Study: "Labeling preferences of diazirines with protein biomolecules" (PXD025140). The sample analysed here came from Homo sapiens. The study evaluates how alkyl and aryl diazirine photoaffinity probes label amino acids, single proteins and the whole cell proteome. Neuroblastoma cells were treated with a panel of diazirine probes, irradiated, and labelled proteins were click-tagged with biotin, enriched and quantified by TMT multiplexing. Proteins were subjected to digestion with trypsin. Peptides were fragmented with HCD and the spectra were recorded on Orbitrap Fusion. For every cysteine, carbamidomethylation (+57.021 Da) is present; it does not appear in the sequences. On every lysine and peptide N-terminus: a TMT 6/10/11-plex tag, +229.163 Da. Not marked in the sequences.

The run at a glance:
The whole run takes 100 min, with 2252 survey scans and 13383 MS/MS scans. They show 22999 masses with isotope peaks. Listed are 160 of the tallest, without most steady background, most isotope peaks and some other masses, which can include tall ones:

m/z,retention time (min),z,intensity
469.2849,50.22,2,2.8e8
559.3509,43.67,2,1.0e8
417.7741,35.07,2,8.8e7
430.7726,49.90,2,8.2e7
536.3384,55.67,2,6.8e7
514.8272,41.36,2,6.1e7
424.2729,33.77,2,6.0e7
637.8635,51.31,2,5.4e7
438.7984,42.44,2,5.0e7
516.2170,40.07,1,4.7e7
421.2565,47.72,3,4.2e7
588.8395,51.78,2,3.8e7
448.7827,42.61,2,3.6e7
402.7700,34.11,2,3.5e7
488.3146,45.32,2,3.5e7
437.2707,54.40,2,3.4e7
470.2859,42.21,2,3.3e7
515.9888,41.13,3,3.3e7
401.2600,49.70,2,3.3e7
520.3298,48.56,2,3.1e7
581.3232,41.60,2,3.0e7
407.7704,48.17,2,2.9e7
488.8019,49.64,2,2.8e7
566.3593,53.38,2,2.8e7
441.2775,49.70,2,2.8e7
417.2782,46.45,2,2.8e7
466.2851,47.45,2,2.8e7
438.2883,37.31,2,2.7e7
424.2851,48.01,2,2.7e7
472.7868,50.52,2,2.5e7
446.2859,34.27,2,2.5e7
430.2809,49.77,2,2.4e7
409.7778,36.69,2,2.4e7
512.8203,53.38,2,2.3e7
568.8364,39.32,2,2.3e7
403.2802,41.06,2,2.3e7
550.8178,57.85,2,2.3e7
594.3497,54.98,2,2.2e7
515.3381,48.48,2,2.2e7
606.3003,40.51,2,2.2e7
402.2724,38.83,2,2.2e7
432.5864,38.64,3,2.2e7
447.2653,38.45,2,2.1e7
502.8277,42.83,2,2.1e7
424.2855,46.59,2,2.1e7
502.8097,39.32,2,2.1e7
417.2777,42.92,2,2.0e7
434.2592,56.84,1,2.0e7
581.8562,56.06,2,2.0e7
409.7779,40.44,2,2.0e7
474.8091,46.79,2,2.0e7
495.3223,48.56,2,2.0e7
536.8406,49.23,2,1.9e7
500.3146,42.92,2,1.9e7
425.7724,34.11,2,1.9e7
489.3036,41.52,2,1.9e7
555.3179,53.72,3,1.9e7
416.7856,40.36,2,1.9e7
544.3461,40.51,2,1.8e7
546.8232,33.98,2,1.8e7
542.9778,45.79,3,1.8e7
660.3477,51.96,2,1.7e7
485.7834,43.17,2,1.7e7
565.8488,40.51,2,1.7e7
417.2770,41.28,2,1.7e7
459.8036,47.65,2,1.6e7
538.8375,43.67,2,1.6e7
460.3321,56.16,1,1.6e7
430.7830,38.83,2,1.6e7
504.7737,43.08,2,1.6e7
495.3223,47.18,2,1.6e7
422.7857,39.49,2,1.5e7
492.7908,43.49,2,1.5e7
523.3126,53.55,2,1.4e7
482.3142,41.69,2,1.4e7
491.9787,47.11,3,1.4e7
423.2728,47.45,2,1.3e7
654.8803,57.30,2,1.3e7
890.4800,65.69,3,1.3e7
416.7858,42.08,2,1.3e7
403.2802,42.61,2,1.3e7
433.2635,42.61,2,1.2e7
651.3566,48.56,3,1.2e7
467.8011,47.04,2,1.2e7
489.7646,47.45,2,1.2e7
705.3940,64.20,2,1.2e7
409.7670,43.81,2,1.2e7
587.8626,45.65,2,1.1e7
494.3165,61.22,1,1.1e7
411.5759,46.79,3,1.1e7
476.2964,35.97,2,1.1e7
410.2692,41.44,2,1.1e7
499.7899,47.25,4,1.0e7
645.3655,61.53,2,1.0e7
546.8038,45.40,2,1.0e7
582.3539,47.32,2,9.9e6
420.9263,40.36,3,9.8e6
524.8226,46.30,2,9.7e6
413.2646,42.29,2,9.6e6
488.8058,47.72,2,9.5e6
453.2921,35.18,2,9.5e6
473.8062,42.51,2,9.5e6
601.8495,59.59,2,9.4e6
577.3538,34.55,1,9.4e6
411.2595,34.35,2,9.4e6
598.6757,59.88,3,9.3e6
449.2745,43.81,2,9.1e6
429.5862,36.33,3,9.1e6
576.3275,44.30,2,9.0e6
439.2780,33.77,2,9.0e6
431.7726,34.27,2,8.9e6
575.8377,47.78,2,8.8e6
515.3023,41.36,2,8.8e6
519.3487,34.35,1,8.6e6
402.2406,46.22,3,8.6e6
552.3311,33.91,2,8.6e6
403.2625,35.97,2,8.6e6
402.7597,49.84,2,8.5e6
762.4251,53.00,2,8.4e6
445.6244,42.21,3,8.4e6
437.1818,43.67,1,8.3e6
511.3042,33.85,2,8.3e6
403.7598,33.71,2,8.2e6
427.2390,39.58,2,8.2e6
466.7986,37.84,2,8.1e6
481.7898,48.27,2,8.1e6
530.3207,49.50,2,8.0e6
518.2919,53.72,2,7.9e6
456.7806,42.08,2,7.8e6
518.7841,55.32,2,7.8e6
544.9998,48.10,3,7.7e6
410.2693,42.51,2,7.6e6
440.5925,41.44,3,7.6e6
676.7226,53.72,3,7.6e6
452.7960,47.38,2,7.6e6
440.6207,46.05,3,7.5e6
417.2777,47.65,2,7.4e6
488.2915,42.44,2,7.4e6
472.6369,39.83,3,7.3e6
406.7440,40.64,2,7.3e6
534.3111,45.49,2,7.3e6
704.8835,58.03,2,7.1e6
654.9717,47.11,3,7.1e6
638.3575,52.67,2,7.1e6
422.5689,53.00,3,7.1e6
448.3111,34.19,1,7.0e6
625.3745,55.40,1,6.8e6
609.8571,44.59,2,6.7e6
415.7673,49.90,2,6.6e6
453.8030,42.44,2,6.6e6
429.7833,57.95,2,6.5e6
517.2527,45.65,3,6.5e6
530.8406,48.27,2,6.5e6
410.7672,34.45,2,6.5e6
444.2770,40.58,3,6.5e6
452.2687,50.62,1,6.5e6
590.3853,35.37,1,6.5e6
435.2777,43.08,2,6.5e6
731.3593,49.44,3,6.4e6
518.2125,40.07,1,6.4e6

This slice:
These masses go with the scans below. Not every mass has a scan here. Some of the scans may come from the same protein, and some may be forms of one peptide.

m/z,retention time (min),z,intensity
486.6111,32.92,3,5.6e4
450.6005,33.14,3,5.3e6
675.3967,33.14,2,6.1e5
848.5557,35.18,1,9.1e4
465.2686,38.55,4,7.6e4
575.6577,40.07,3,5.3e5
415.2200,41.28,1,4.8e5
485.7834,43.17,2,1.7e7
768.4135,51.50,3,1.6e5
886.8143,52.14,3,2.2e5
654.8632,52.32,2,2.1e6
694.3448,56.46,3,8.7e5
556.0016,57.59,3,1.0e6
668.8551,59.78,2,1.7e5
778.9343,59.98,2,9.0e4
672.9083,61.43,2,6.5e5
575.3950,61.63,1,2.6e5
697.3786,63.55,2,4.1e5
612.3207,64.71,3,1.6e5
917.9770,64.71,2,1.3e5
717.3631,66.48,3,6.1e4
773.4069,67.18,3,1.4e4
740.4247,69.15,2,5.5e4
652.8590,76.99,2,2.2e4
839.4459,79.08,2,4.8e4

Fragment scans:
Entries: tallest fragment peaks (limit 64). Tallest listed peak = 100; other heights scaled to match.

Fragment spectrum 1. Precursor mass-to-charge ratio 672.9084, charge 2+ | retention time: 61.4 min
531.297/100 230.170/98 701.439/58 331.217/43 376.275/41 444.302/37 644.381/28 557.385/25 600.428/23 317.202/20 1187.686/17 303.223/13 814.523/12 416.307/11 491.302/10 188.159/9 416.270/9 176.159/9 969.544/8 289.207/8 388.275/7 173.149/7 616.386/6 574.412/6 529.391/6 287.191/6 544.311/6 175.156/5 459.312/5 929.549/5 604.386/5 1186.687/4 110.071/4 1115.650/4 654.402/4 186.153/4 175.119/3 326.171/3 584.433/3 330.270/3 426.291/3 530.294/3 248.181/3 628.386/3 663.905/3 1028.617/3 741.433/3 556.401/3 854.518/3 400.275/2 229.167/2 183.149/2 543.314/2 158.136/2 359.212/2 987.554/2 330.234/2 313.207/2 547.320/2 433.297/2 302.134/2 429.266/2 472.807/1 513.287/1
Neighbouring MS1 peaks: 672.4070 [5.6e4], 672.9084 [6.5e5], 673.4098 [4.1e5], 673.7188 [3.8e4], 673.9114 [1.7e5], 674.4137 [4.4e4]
Fragment ions:
376.275: y1 +K
491.302: y2 +D
604.386: y3 +L
701.439: y4 +P
814.523: y5 +I
929.549: y6 +D
1028.617: y7 +V
317.202: b1 +S
416.270: b2 +V
531.297: b3 +D
644.381: b4 +I
741.433: b5 +P
854.518: b6 +L
969.544: b7 +D
513.287: b3-H2O
289.207: a1
388.275: a2
616.386: a4
663.905: prec-H2O++
326.171: internal DIP
230.170: whole tag
Call: SVDIPLDK, 0.99
Source protein: Large ribosomal subunit protein eL27 (RPL27, P61353)

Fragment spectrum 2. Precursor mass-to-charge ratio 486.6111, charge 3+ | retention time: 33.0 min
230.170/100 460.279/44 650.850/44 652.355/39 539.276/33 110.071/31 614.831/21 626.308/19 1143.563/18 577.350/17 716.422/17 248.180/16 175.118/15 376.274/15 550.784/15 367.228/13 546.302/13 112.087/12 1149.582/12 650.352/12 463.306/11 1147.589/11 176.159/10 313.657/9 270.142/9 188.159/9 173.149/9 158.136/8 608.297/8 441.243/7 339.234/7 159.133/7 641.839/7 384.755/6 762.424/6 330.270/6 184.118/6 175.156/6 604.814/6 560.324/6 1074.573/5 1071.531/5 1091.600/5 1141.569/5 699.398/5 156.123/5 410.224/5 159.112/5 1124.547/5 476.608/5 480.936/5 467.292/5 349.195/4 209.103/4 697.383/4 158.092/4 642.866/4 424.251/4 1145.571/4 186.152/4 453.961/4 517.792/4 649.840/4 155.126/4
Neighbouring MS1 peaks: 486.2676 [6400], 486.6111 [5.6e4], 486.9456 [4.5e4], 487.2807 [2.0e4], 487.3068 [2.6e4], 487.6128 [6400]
Fragment ions:
376.274: y1 +K
463.306: y2 +S
577.350: y3 +N
460.279: y6++ +SVR
517.792: y7++ +D
1091.600: y8 +G
546.302: y8++
367.228: b1 +H
184.118: b1++
424.251: b2 +G
539.276: b3 +D
270.142: b3++
626.308: b4 +S
313.657: b4++
441.243: b6++ +VR
560.324: y3-NH3
716.422: y4-NH3
1074.573: y8-NH3
608.297: b4-H2O
339.234: a1
480.936: prec-NH3+++
110.071: immonium H
112.087: immonium R-NH3
230.170: whole tag
Call: HGDSVRNSK, 0.99
Source protein: Keratin, type II cytoskeletal 1 (KRT1, P04264) (or a close relative), a common contaminant

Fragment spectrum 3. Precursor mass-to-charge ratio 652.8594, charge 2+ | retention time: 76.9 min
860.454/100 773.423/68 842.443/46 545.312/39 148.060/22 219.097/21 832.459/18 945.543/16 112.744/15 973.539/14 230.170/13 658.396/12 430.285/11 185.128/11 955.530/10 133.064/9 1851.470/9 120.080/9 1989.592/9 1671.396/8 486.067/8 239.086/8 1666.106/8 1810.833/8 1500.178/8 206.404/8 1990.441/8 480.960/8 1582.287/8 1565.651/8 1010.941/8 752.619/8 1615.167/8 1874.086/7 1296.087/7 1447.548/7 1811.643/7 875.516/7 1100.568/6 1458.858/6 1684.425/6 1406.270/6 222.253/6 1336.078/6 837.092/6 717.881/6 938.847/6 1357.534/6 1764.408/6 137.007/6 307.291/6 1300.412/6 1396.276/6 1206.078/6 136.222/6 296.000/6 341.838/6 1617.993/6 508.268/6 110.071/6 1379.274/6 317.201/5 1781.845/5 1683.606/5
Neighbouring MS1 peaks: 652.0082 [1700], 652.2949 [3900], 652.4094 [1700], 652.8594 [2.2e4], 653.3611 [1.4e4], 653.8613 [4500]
Fragment ions:
148.060: y1 +E
219.097: y2 +A
317.201: b1 +S
430.285: b2 +L
545.312: b3 +D
658.396: b4 +L
773.423: b5 +D
860.454: b6 +S
973.539: b7 +I
842.443: b6-H2O
955.530: b7-H2O
832.459: a6
945.543: a7
185.128: internal IA
230.170: whole tag
Call: SLDLDSIIAE, 0.99
Source protein: Keratin, type II cytoskeletal 1 (KRT1, P04264) (or a close relative), a common contaminant

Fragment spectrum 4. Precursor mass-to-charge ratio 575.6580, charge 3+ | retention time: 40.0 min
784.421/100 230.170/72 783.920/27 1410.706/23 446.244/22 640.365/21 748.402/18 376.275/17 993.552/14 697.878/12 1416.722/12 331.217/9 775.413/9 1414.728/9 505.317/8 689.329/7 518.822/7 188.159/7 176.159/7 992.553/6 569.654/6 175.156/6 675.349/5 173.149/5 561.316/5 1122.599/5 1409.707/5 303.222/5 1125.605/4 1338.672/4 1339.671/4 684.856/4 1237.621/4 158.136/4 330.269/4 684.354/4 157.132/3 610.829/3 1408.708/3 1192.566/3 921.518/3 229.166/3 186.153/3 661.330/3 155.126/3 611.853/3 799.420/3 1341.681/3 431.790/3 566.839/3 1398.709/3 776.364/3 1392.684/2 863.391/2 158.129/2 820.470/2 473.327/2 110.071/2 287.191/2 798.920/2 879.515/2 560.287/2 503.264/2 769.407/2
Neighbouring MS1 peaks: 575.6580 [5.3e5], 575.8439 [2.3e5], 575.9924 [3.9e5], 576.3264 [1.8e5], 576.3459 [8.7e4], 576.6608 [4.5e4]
Fragment ions:
376.275: y1 +K
505.317: y2 +E
431.790: y3++ +K
518.822: y5++ +SS
611.853: y7++ +GE
640.365: y8++ +G
697.878: y9++ +D
331.217: b1 +T
446.244: b2 +D
503.264: b3 +G
560.287: b4 +G
689.329: b5 +E
776.364: b6 +S
863.391: b7 +S
610.829: b8++ +K
675.349: b9++ +E
303.222: a1
661.330: a5
569.654: prec-H2O+++
230.170: whole tag
Call: TDGGESSKEK, 0.99
Source protein: Probable ATP-dependent RNA helicase DDX46 (DDX46, Q7L014)

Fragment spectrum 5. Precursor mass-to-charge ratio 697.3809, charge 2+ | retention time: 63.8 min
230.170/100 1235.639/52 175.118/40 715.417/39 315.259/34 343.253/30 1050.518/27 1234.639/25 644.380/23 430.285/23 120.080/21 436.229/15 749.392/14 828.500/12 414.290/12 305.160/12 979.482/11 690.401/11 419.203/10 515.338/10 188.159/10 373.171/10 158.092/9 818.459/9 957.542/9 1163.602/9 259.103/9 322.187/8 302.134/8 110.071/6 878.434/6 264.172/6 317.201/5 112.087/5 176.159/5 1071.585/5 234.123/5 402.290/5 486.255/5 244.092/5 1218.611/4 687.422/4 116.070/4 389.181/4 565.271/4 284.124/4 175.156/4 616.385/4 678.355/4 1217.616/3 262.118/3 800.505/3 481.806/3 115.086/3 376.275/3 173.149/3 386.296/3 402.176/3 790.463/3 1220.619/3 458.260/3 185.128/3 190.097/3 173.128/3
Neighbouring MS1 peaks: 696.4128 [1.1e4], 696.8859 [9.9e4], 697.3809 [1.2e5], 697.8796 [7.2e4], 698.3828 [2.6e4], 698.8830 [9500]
Fragment ions:
175.118: y1 +R
322.187: y2 +F
436.229: y3 +N
565.271: y4 +E
678.355: y5 +I
749.392: y6 +A
878.434: y7 +E
979.482: y8 +T
1050.518: y9 +A
343.253: b1 +I
414.290: b2 +A
515.338: b3 +T
644.380: b4 +E
715.417: b5 +A
828.500: b6 +I
957.542: b7 +E
1071.585: b8 +N
158.092: y1-NH3
305.160: y2-NH3
419.203: y3-NH3
315.259: a1
386.296: a2
616.385: a4
687.422: a5
800.505: a6
185.128: internal AI
234.123: internal NF-CO
244.092: internal EN
262.118: internal NF
284.124: internal ATE-H2O
302.134: internal ATE
373.171: internal ATEA
112.087: immonium R-NH3
120.080: immonium F
230.170: whole tag
Call: IATEAIENFR via the M+1 peak, 0.90
Source protein: ATP-dependent translocase ABCB1 (ABCB1, P08183)

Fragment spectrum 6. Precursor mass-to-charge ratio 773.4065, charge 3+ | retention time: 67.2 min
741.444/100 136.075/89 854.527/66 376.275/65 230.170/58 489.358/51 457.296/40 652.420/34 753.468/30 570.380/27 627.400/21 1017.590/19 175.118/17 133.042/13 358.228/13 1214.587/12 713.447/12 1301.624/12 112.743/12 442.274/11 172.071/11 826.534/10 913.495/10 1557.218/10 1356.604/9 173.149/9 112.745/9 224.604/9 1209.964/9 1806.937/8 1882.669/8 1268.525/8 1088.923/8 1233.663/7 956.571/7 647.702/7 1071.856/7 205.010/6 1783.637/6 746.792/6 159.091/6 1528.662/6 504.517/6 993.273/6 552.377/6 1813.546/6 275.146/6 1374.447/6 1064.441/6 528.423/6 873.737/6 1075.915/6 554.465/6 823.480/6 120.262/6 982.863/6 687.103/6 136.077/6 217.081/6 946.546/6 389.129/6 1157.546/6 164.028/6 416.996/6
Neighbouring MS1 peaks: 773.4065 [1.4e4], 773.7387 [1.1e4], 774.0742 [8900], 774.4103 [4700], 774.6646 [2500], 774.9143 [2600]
Fragment ions:
376.275: y1 +K
489.358: y2 +L
652.420: y3 +Y
753.468: y4 +T
913.495: y5 +C
1214.587: y8 +EGD
1301.624: y9 +S
358.228: b1 +Q
457.296: b2 +V
570.380: b3 +L
627.400: b4 +G
741.444: b5 +N
854.527: b6 +L
1017.590: b7 +Y
1233.663: b9 +SE
713.447: a5
826.534: a6
172.071: internal GN
217.081: internal SE
389.129: internal SEGD
133.042: immonium C(cam)
136.075: immonium Y
230.170: whole tag
Call: QVLGNLYSEGDCTYLK, 0.99
Source protein: Methylcrotonoyl-CoA carboxylase subunit alpha, mitochondrial (MCCC1, Q96RQ3)

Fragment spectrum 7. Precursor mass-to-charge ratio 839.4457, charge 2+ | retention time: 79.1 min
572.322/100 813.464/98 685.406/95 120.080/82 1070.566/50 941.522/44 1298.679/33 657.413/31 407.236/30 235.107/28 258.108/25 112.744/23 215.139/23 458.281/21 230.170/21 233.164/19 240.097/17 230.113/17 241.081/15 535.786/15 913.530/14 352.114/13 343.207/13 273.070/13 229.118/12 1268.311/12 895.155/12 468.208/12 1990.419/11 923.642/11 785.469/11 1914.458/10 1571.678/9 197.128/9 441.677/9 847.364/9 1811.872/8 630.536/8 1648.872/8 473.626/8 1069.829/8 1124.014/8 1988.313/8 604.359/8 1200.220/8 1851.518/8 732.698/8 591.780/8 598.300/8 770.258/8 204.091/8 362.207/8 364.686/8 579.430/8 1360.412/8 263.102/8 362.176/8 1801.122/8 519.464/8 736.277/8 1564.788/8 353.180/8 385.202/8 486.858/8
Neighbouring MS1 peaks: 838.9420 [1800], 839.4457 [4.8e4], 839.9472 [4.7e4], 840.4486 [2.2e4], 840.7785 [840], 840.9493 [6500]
Fragment ions:
458.281: b2 +LD
572.322: b3 +N
685.406: b4 +L
813.464: b5 +Q
941.522: b6 +Q
1070.566: b7 +E
1298.679: b9 +ID
215.139: y2-H2O
362.207: y3-H2O
657.413: a4
785.469: a5
913.530: a6
229.118: internal ID
230.113: internal QE-CO
235.107: internal DF-CO
240.097: internal QE-H2O
258.108: internal QE
263.102: internal DF
120.080: immonium F
230.170: whole tag
Call: LDNLQQEIDFLT, 0.99
Source protein: Keratin, type II cytoskeletal 1 (KRT1, P04264) (or a close relative), a common contaminant

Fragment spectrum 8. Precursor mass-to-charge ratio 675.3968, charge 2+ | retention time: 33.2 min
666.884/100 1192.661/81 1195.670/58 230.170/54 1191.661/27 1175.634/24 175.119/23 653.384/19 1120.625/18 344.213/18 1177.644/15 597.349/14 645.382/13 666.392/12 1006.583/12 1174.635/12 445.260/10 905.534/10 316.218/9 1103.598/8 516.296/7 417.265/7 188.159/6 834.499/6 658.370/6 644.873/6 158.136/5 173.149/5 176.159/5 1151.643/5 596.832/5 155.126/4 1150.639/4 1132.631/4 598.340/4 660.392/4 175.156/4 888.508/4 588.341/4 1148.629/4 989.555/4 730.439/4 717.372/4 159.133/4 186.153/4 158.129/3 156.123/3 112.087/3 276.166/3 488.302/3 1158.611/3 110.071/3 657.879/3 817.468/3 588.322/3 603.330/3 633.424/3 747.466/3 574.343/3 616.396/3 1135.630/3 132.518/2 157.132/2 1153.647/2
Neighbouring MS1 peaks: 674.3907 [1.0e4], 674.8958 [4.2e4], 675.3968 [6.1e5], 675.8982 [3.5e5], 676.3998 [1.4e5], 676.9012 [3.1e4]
Fragment ions:
175.119: y1 +R
276.166: y2 +T
633.424: y3 +K
747.466: y4 +N
834.499: y5 +S
905.534: y6 +A
1006.583: y7 +T
344.213: b1 +N
445.260: b2 +T
516.296: b3 +A
603.330: b4 +S
717.372: b5 +N
588.341: b7++ +KT
616.396: y3-NH3
730.439: y4-NH3
817.468: y5-NH3
888.508: y6-NH3
989.555: y7-NH3
316.218: a1
417.265: a2
488.302: a3
666.392: prec-H2O++
666.884: prec-NH3++
660.392: internal SNKT
112.087: immonium R-NH3
230.170: whole tag
Call: NTASNKTR, 0.99
Source protein: Large ribosomal subunit protein eL34 (RPL34, P49207)

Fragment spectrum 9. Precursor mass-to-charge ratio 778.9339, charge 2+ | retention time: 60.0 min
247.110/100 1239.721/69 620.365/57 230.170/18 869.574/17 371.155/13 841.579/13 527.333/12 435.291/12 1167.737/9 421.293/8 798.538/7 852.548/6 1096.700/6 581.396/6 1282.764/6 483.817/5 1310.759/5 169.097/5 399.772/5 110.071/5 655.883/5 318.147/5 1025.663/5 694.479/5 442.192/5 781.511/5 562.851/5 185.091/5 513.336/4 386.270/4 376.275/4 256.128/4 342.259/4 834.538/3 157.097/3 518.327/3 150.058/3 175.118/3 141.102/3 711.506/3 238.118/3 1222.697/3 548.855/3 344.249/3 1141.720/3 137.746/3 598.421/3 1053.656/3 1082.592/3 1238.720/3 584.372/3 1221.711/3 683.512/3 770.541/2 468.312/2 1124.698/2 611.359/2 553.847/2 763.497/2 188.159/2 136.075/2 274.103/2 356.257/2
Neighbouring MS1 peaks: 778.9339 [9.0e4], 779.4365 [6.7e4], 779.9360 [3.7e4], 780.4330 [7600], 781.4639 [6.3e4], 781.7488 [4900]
Fragment ions:
150.058: y1 +M
247.110: y2 +P
318.147: y3 +A
386.270: b1 +R
598.421: b3 +VI
711.506: b4 +I
798.538: b5 +S
869.574: b6 +A
435.291: b6++
483.817: b7++ +P
1053.656: b8 +S
527.333: b8++
1124.698: b9 +A
562.851: b9++
1239.721: b10 +D
620.365: b10++
1310.759: b11 +A
655.883: b11++
468.312: b2-NH3
581.396: b3-NH3
694.479: b4-NH3
781.511: b5-NH3
852.548: b6-NH3
518.327: b8-H2O++
553.847: b9-H2O++
1221.711: b10-H2O
1222.697: b10-NH3
611.359: b10-H2O++
683.512: a4
770.541: a5
841.579: a6
1025.663: a8
1096.700: a9
1282.764: a11
141.102: internal AP-CO
157.097: internal PS-CO
169.097: internal AP
185.091: internal PS
238.118: internal SAP-H2O
256.128: internal SAP
274.103: internal SAD
371.155: internal PSAD
442.192: internal PSADA
230.170: whole tag
Call: RVIISAPSADAPM, 0.99
Source protein: Glyceraldehyde-3-phosphate dehydrogenase (GAPDH, P04406)

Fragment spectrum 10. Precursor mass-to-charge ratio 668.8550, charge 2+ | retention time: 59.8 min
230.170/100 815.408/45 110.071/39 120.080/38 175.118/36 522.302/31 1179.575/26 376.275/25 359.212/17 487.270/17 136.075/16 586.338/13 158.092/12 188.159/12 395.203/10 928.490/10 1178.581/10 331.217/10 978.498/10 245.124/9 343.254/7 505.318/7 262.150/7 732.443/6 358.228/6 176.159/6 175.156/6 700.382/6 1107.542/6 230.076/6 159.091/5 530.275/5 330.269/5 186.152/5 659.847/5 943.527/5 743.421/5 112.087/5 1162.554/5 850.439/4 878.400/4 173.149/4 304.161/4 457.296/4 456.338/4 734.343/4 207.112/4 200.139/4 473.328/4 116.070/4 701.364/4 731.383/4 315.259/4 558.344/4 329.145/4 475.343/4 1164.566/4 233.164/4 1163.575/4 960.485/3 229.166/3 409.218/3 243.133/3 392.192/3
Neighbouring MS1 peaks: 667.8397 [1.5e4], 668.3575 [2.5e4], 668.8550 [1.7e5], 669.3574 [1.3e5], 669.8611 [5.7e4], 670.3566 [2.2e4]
Fragment ions:
175.118: y1 +R
262.150: y2 +S
409.218: y3 +F
522.302: y4 +L
850.439: y7 +VND
978.498: y8 +Q
359.212: b1 +E
487.270: b2 +Q
586.338: b3 +V
700.382: b4 +N
815.408: b5 +D
928.490: b6 +L
158.092: y1-NH3
245.124: y2-NH3
392.192: y3-NH3
734.343: y6-NH3
960.485: y8-H2O
331.217: a1
558.344: a3
659.847: prec-H2O++
230.076: internal ND
329.145: internal VND
112.087: immonium R-NH3
120.080: immonium F
230.170: whole tag
Call: EQVNDLFSR, 0.98
Source protein: General transcription factor II-I (GTF2I, P78347) (or a close relative)

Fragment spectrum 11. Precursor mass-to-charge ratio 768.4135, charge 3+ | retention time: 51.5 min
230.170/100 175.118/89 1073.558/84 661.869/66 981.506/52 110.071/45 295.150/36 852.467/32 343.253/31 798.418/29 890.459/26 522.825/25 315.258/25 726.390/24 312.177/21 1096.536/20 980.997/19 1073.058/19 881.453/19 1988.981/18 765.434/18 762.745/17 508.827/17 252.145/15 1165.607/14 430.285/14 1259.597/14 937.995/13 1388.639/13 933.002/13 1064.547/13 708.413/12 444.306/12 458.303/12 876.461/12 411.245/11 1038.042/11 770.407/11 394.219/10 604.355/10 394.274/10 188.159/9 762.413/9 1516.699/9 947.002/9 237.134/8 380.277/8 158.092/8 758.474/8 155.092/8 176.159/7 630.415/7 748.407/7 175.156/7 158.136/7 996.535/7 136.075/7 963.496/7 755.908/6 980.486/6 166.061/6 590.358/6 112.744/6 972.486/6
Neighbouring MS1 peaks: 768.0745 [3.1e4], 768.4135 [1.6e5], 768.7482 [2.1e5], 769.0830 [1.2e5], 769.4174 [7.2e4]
Fragment ions:
175.118: y1 +R
312.177: y2 +H
411.245: y3 +V
708.413: y6 +PSI
765.434: y7 +G
852.467: y8 +S
981.506: y9 +E
1096.536: y10 +D
1259.597: y11 +Y
1388.639: y12 +E
1516.699: y13 +Q
980.997: y15++ +SK
343.253: b1 +I
430.285: b2 +S
394.274: b3++ +K
458.303: b4++ +Q
522.825: b5++ +E
604.355: b6++ +Y
661.869: b7++ +D
726.390: b8++ +E
798.418: b10++ +SG
890.459: b12++ +PS
947.002: b13++ +I
996.535: b14++ +V
158.092: y1-NH3
295.150: y2-NH3
394.219: y3-NH3
748.407: y7-NH3
963.496: y9-H2O
972.486: y15-NH3++
881.453: b12-H2O++
937.995: b13-H2O++
315.258: a1
762.413: prec-H2O+++
762.745: prec-NH3+++
237.134: internal VH
110.071: immonium H
136.075: immonium Y
230.170: whole tag
Call: ISKQEYDESGPSIVHR, 0.99
Source protein: Actin, cytoplasmic 2 (ACTG1, P63261) (or a close relative)

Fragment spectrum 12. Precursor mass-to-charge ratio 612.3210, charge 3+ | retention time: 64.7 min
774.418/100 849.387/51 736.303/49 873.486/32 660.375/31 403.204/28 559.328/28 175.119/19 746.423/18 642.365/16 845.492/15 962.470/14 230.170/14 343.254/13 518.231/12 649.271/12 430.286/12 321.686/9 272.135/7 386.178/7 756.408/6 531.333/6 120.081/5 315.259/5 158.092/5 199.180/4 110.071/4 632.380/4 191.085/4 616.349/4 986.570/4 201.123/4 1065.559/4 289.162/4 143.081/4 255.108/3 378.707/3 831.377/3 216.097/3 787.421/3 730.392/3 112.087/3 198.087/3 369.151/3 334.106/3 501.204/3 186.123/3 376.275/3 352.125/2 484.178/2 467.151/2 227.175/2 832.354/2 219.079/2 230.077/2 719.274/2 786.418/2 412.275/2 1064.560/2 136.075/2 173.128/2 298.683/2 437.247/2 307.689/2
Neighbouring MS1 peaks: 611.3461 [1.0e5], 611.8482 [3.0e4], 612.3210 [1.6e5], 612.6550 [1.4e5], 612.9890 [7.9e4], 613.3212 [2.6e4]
Fragment ions:
175.119: y1 +R
289.162: y2 +N
403.204: y3 +N
518.231: y4 +D
649.271: y5 +M
736.303: y6 +S
849.387: y7 +L
962.470: y8 +I
343.254: b1 +I
430.286: b2 +S
559.328: b3 +E
660.375: b4 +T
774.418: b5 +N
873.486: b6 +V
986.570: b7 +I
158.092: y1-NH3
272.135: y2-NH3
386.178: y3-NH3
501.204: y4-NH3
719.274: y6-NH3
831.377: y7-H2O
832.354: y7-NH3
412.275: b2-H2O
642.365: b4-H2O
756.408: b5-H2O
315.259: a1
531.333: a3
632.380: a4
746.423: a5
845.492: a6
173.128: internal LS-CO
191.085: internal SM-CO
198.087: internal TN-H2O
199.180: internal IL-CO
201.123: internal LS
216.097: internal TN
219.079: internal SM
227.175: internal IL
230.077: internal DN
334.106: internal SMD
112.087: immonium R-NH3
230.170: whole tag
Call: ISETNVILSMDNNR, 0.99
Source protein: Keratin, type II cytoskeletal 1 (KRT1, P04264) (or a close relative), a common contaminant

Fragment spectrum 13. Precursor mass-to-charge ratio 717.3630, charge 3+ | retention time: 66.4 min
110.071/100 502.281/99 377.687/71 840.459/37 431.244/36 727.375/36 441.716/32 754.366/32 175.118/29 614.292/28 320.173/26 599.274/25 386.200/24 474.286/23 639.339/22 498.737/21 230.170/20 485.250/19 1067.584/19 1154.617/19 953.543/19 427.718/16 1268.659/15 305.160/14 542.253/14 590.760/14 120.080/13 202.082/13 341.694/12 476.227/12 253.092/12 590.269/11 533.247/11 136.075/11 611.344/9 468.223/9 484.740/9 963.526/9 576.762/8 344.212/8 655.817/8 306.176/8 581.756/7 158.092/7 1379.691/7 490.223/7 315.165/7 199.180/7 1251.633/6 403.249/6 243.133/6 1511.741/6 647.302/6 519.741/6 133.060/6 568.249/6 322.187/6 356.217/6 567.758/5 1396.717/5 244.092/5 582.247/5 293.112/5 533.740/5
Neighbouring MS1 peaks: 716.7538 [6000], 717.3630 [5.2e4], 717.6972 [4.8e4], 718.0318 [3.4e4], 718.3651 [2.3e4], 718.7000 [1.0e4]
Fragment ions:
175.118: y1 +R
322.187: y2 +F
485.250: y3 +Y
614.292: y4 +E
727.375: y5 +I
840.459: y6 +L
953.543: y7 +L
1067.584: y8 +N
1154.617: y9 +S
1268.659: y10 +N
1396.717: y11 +Q
1511.741: y12 +D
344.212: b1 +N
431.244: b2 +S
502.281: b3 +A
639.339: b4 +H
320.173: b4++
754.366: b5 +D
377.687: b5++
441.716: b6++ +Q
498.737: b7++ +N
542.253: b8++ +S
599.274: b9++ +N
655.817: b10++ +L
158.092: y1-NH3
305.160: y2-NH3
468.223: y3-NH3
1251.633: y10-NH3
1379.691: y11-NH3
490.223: b7-NH3++
533.247: b8-H2O++
533.740: b8-NH3++
590.269: b9-H2O++
590.760: b9-NH3++
647.302: b10-NH3++
403.249: a2
474.286: a3
611.344: a4
202.082: internal NS
243.133: internal IE
244.092: internal DQ
253.092: internal HD
293.112: internal EY
315.165: internal SNL
356.217: internal LIE
110.071: immonium H
120.080: immonium F
136.075: immonium Y
230.170: whole tag
Call: NSAHDQNSNLLIEYFR, 0.99
Source protein: Protein-glutamine gamma-glutamyltransferase 2 (TGM2, P21980)

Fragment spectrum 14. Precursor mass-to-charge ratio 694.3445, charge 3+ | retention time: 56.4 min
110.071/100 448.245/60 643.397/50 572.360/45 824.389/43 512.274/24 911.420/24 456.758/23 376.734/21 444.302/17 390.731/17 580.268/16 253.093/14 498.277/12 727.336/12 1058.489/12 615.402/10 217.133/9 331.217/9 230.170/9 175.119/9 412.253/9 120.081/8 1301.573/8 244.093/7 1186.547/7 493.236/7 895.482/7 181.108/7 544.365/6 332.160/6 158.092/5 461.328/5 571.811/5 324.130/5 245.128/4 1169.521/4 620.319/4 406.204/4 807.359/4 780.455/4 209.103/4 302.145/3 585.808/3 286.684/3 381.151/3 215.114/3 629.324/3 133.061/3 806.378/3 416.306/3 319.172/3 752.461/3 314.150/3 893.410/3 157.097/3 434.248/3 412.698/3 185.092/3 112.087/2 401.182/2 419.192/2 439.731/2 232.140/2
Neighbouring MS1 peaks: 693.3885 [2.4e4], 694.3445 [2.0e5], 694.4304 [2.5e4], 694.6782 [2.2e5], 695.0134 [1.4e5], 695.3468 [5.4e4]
Fragment ions:
175.119: y1 +R
232.140: y2 +G
319.172: y3 +S
406.204: y4 +S
493.236: y5 +S
580.268: y6 +S
727.336: y7 +F
824.389: y8 +P
412.698: y8++
911.420: y9 +S
1058.489: y10 +F
1186.547: y11 +Q
1301.573: y12 +D
331.217: b1 +T
444.302: b2 +L
572.360: b3 +Q
643.397: b4 +A
780.455: b5 +H
390.731: b5++
895.482: b6 +D
448.245: b6++
512.274: b7++ +Q
585.808: b8++ +F
629.324: b9++ +S
158.092: y1-NH3
215.114: y2-NH3
302.145: y3-NH3
806.378: y8-H2O
807.359: y8-NH3
893.410: y9-H2O
1169.521: y11-NH3
439.731: b6-NH3++
620.319: b9-H2O++
416.306: a2
544.365: a3
615.402: a4
752.461: a5
157.097: internal SP-CO
181.108: internal AH-CO
185.092: internal SP
209.103: internal AH
217.133: internal PF-CO
244.093: internal DQ
245.128: internal PF
253.093: internal HD
314.150: internal FSP-H2O
324.130: internal AHD
332.160: internal FSP
381.151: internal HDQ
419.192: internal SPFS
110.071: immonium H
112.087: immonium R-NH3
120.081: immonium F
230.170: whole tag
Call: TLQAHDQFSPFSSSSGR, 0.99
Source protein: Methylcrotonoyl-CoA carboxylase subunit alpha, mitochondrial (MCCC1, Q96RQ3)

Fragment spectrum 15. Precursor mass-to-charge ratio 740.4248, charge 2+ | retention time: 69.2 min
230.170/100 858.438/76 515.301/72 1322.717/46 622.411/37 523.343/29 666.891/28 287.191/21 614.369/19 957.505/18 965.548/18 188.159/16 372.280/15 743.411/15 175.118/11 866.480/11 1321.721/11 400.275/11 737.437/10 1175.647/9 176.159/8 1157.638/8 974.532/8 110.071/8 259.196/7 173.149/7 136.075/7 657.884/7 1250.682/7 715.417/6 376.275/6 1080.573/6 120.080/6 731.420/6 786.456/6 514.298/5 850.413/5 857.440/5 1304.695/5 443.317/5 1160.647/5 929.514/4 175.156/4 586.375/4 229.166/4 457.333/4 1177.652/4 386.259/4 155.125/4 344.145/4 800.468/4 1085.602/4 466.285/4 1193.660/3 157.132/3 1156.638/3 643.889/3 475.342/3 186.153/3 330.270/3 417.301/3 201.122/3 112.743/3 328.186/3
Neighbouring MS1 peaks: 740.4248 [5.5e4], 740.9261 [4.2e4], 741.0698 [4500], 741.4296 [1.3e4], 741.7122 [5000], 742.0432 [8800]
Fragment ions:
523.343: y2 +KF
622.411: y3 +V
737.437: y4 +D
866.480: y5 +E
965.548: y6 +V
1080.573: y7 +D
1193.660: y8 +L
287.191: b1 +G
400.275: b2 +L
515.301: b3 +D
614.369: b4 +V
743.411: b5 +E
858.438: b6 +D
957.505: b7 +V
657.884: b8++ +K
1175.647: y8-H2O
259.196: a1
372.280: a2
586.375: a4
715.417: a5
929.514: a7
731.420: prec-H2O++
328.186: internal LDV
344.145: internal DVE
457.333: internal VK
120.080: immonium F
230.170: whole tag
Call: GLDVEDVKF, 0.99
Source protein: Probable ATP-dependent RNA helicase DDX5 (DDX5, P17844) (or a close relative)

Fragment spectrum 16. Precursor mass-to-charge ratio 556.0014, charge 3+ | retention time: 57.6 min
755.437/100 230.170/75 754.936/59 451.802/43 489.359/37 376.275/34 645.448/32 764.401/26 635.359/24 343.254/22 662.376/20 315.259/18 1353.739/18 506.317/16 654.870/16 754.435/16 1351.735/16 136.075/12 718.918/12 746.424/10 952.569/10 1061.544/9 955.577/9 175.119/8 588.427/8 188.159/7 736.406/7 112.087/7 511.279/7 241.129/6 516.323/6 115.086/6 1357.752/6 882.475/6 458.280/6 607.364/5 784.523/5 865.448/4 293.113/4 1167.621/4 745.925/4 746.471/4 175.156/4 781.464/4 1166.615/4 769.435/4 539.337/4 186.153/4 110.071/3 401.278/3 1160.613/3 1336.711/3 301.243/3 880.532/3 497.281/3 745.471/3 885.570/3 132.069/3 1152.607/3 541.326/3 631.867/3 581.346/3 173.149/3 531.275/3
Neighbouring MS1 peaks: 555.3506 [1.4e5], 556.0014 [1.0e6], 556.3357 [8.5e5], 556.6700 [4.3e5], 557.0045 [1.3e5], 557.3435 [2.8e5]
Fragment ions:
376.275: y1 +K
489.359: y2 +L
588.427: y3 +V
645.448: y4 +G
401.278: y5++ +R
451.802: y6++ +T
516.323: y7++ +E
662.376: y9++ +YE
343.254: b1 +I
506.317: b2 +Y
635.359: b3 +E
764.401: b4 +E
865.448: b5 +T
511.279: b6++ +R
784.523: y5-NH3
885.570: y6-NH3
1061.544: b7-NH3
531.275: b7-NH3++
1160.613: b8-NH3
315.259: a1
607.364: a3
736.406: a4
293.113: internal YE
112.087: immonium R-NH3
136.075: immonium Y
230.170: whole tag
Call: IYEETRGVLK, 0.99
Source protein: Histone H4 (H4C1, P62805)

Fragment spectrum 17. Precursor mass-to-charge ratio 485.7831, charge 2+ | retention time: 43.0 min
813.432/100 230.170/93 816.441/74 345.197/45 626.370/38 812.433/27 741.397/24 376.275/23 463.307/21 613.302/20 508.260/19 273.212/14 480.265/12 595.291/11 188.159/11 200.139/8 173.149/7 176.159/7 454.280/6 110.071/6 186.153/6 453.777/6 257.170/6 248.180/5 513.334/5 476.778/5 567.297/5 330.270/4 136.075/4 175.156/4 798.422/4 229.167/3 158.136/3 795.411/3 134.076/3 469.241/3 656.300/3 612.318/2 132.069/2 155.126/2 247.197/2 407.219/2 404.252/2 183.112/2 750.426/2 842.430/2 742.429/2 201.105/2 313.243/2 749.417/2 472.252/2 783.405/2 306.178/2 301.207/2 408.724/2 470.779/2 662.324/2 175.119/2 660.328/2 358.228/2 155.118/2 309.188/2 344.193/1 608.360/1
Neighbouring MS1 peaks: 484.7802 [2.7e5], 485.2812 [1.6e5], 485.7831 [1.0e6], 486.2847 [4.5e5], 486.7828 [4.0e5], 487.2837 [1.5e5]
Fragment ions: nothing assigned
Call: no reliable match

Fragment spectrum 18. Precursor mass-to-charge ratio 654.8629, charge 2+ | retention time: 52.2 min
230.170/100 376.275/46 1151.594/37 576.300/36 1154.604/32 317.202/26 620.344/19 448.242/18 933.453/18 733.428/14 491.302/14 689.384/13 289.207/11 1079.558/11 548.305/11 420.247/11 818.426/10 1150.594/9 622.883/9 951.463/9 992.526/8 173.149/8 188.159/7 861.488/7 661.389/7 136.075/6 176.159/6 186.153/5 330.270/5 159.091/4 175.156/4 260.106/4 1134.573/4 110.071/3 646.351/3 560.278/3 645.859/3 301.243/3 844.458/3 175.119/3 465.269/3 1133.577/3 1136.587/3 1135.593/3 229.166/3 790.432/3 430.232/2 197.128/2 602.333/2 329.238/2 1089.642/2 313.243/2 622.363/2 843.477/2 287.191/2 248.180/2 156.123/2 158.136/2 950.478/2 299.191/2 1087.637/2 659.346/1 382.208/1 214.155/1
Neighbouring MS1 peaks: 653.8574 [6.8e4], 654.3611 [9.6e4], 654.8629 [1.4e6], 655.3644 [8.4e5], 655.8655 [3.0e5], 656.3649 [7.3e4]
Fragment ions:
376.275: y1 +K
491.302: y2 +D
620.344: y3 +E
733.428: y4 +I
861.488: y5 +Q
992.526: y6 +M
317.202: b1 +S
448.242: b2 +M
576.300: b3 +Q
689.384: b4 +I
818.426: b5 +E
933.453: b6 +D
602.333: y3-H2O
843.477: y5-H2O
844.458: y5-NH3
430.232: b2-H2O
289.207: a1
420.247: a2
548.305: a3
661.389: a4
790.432: a5
645.859: prec-H2O++
646.351: prec-NH3++
260.106: internal MQ
230.170: whole tag
Call: SMQIEDK, 0.99
Source protein: Methylcrotonoyl-CoA carboxylase subunit alpha, mitochondrial (MCCC1, Q96RQ3)

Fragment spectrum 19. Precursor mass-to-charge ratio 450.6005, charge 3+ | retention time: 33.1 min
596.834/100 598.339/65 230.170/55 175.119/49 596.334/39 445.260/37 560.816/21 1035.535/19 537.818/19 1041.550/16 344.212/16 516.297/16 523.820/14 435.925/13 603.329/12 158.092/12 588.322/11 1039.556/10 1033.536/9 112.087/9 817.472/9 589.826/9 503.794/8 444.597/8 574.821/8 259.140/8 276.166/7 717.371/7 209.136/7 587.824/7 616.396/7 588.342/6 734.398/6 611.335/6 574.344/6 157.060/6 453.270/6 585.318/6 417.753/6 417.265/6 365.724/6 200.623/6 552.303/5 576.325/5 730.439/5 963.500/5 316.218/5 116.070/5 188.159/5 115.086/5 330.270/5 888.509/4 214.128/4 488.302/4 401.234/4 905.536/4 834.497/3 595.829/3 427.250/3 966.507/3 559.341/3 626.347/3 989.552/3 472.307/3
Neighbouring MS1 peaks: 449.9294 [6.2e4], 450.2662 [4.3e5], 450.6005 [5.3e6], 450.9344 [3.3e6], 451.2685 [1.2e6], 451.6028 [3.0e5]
Same neutral mass as scan 8, at another charge and at about the same time. Recurring here: scan 8's b3, b4, b5, b7++, y1, y2, y5 and y6.
Fragment ions:
175.119: y1 +R
276.166: y2 +T
834.497: y5 +SNK
417.753: y5++
905.536: y6 +A
453.270: y6++
503.794: y7++ +T
344.212: b1 +N
445.260: b2 +T
516.297: b3 +A
603.329: b4 +S
717.371: b5 +N
537.818: b6++ +K
588.342: b7++ +T
158.092: y1-NH3
259.140: y2-NH3
616.396: y3-NH3
730.439: y4-NH3
365.724: y4-NH3++
817.472: y5-NH3
888.509: y6-NH3
989.552: y7-NH3
427.250: b2-H2O
585.318: b4-H2O
316.218: a1
417.265: a2
488.302: a3
444.597: prec-H2O+++
559.341: internal SNK
112.087: immonium R-NH3
230.170: whole tag
Call: NTASNKTR, 0.99
Source protein: Large ribosomal subunit protein eL34 (RPL34, P49207)

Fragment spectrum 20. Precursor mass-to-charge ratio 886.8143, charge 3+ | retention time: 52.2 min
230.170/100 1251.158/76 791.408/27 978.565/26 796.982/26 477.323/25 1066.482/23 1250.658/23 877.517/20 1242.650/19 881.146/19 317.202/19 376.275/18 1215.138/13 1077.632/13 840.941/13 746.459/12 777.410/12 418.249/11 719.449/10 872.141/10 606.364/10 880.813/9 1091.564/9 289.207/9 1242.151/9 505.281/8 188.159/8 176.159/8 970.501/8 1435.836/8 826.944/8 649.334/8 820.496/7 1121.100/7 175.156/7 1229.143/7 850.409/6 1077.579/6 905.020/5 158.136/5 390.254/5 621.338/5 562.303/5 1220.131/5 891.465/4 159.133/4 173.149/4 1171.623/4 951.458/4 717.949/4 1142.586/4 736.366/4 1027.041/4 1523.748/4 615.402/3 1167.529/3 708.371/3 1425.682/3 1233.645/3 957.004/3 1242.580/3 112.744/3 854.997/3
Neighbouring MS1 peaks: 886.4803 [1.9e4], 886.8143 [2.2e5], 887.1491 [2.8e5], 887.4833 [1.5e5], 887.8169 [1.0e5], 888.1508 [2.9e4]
Fragment ions:
376.275: y1 +K
477.323: y2 +T
606.364: y3 +E
719.449: y4 +L
820.496: y5 +T
877.517: y6 +G
978.565: y7 +T
1077.632: y8 +V
717.949: y9++ +K
746.459: y10++ +G
796.982: y11++ +T
905.020: y13++ +TD
1077.579: y17++
1121.100: y18++ +S
1171.623: y19++ +T
317.202: b1 +S
418.249: b2 +T
505.281: b3 +S
562.303: b4 +G
649.334: b5 +S
736.366: b6 +S
850.409: b7 +N
951.458: b8 +T
1066.482: b9 +D
1167.529: b10 +T
791.408: b12++ +GK
840.941: b13++ +V
891.465: b14++ +T
970.501: b16++ +GT
1027.041: b17++ +L
1091.564: b18++ +E
289.207: a1
390.254: a2
621.338: a5
708.371: a6
880.813: prec-H2O+++
881.146: prec-NH3+++
615.402: internal TGKV
230.170: whole tag
Call: STSGSSNTDTGKVTGTLETK, 0.99
Source protein: Non-selective voltage-gated ion channel VDAC2 (VDAC2, P45880)

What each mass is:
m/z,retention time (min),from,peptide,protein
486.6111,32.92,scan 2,HGDSVRNSK,"KRT1 (or a close relative), a contaminant"
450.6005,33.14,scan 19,NTASNKTR,RPL34
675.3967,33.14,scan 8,NTASNKTR,RPL34
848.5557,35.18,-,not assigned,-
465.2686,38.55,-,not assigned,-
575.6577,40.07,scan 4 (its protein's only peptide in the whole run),TDGGESSKEK,DDX46 (rests on one peptide)
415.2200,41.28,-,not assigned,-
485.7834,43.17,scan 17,not assigned,-
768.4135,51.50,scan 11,ISKQEYDESGPSIVHR,ACTG1 (or a close relative)
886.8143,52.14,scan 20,STSGSSNTDTGKVTGTLETK,VDAC2
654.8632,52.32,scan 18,SMQIEDK,MCCC1
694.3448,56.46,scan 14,TLQAHDQFSPFSSSSGR,MCCC1
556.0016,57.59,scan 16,IYEETRGVLK,H4C1
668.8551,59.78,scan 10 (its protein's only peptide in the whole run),EQVNDLFSR,GTF2I (or a close relative) (rests on one peptide)
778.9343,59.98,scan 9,RVIISAPSADAPM,GAPDH
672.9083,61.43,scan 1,SVDIPLDK,RPL27
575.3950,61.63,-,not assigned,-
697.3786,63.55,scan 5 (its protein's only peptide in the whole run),IATEAIENFR via the M+1 peak,ABCB1 (rests on one peptide)
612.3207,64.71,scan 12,ISETNVILSMDNNR,"KRT1 (or a close relative), a contaminant"
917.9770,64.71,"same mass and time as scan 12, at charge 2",ISETNVILSMDNNR,"KRT1 (or a close relative), a contaminant"
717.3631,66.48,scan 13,NSAHDQNSNLLIEYFR,TGM2
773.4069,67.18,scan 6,QVLGNLYSEGDCTYLK,MCCC1
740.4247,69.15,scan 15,GLDVEDVKF,DDX5 (or a close relative)
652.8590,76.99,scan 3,SLDLDSIIAE,"KRT1 (or a close relative), a contaminant"
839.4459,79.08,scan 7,LDNLQQEIDFLT,"KRT1 (or a close relative), a contaminant"

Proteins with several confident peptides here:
- Scans 2, 3, 7 and 12: 4 peptides of Keratin, type II cytoskeletal 1 (KRT1, P04264), a common contaminant. These scans cover residues 305-316, 330-353 and 387-395 of its 644 residues. 1 of the peptides could also come from a close relative.
- Scans 6, 14 and 18: 3 peptides of Methylcrotonoyl-CoA carboxylase subunit alpha, mitochondrial (MCCC1, Q96RQ3). These scans cover residues 527-543, 575-581 and 584-599 of its 725 residues.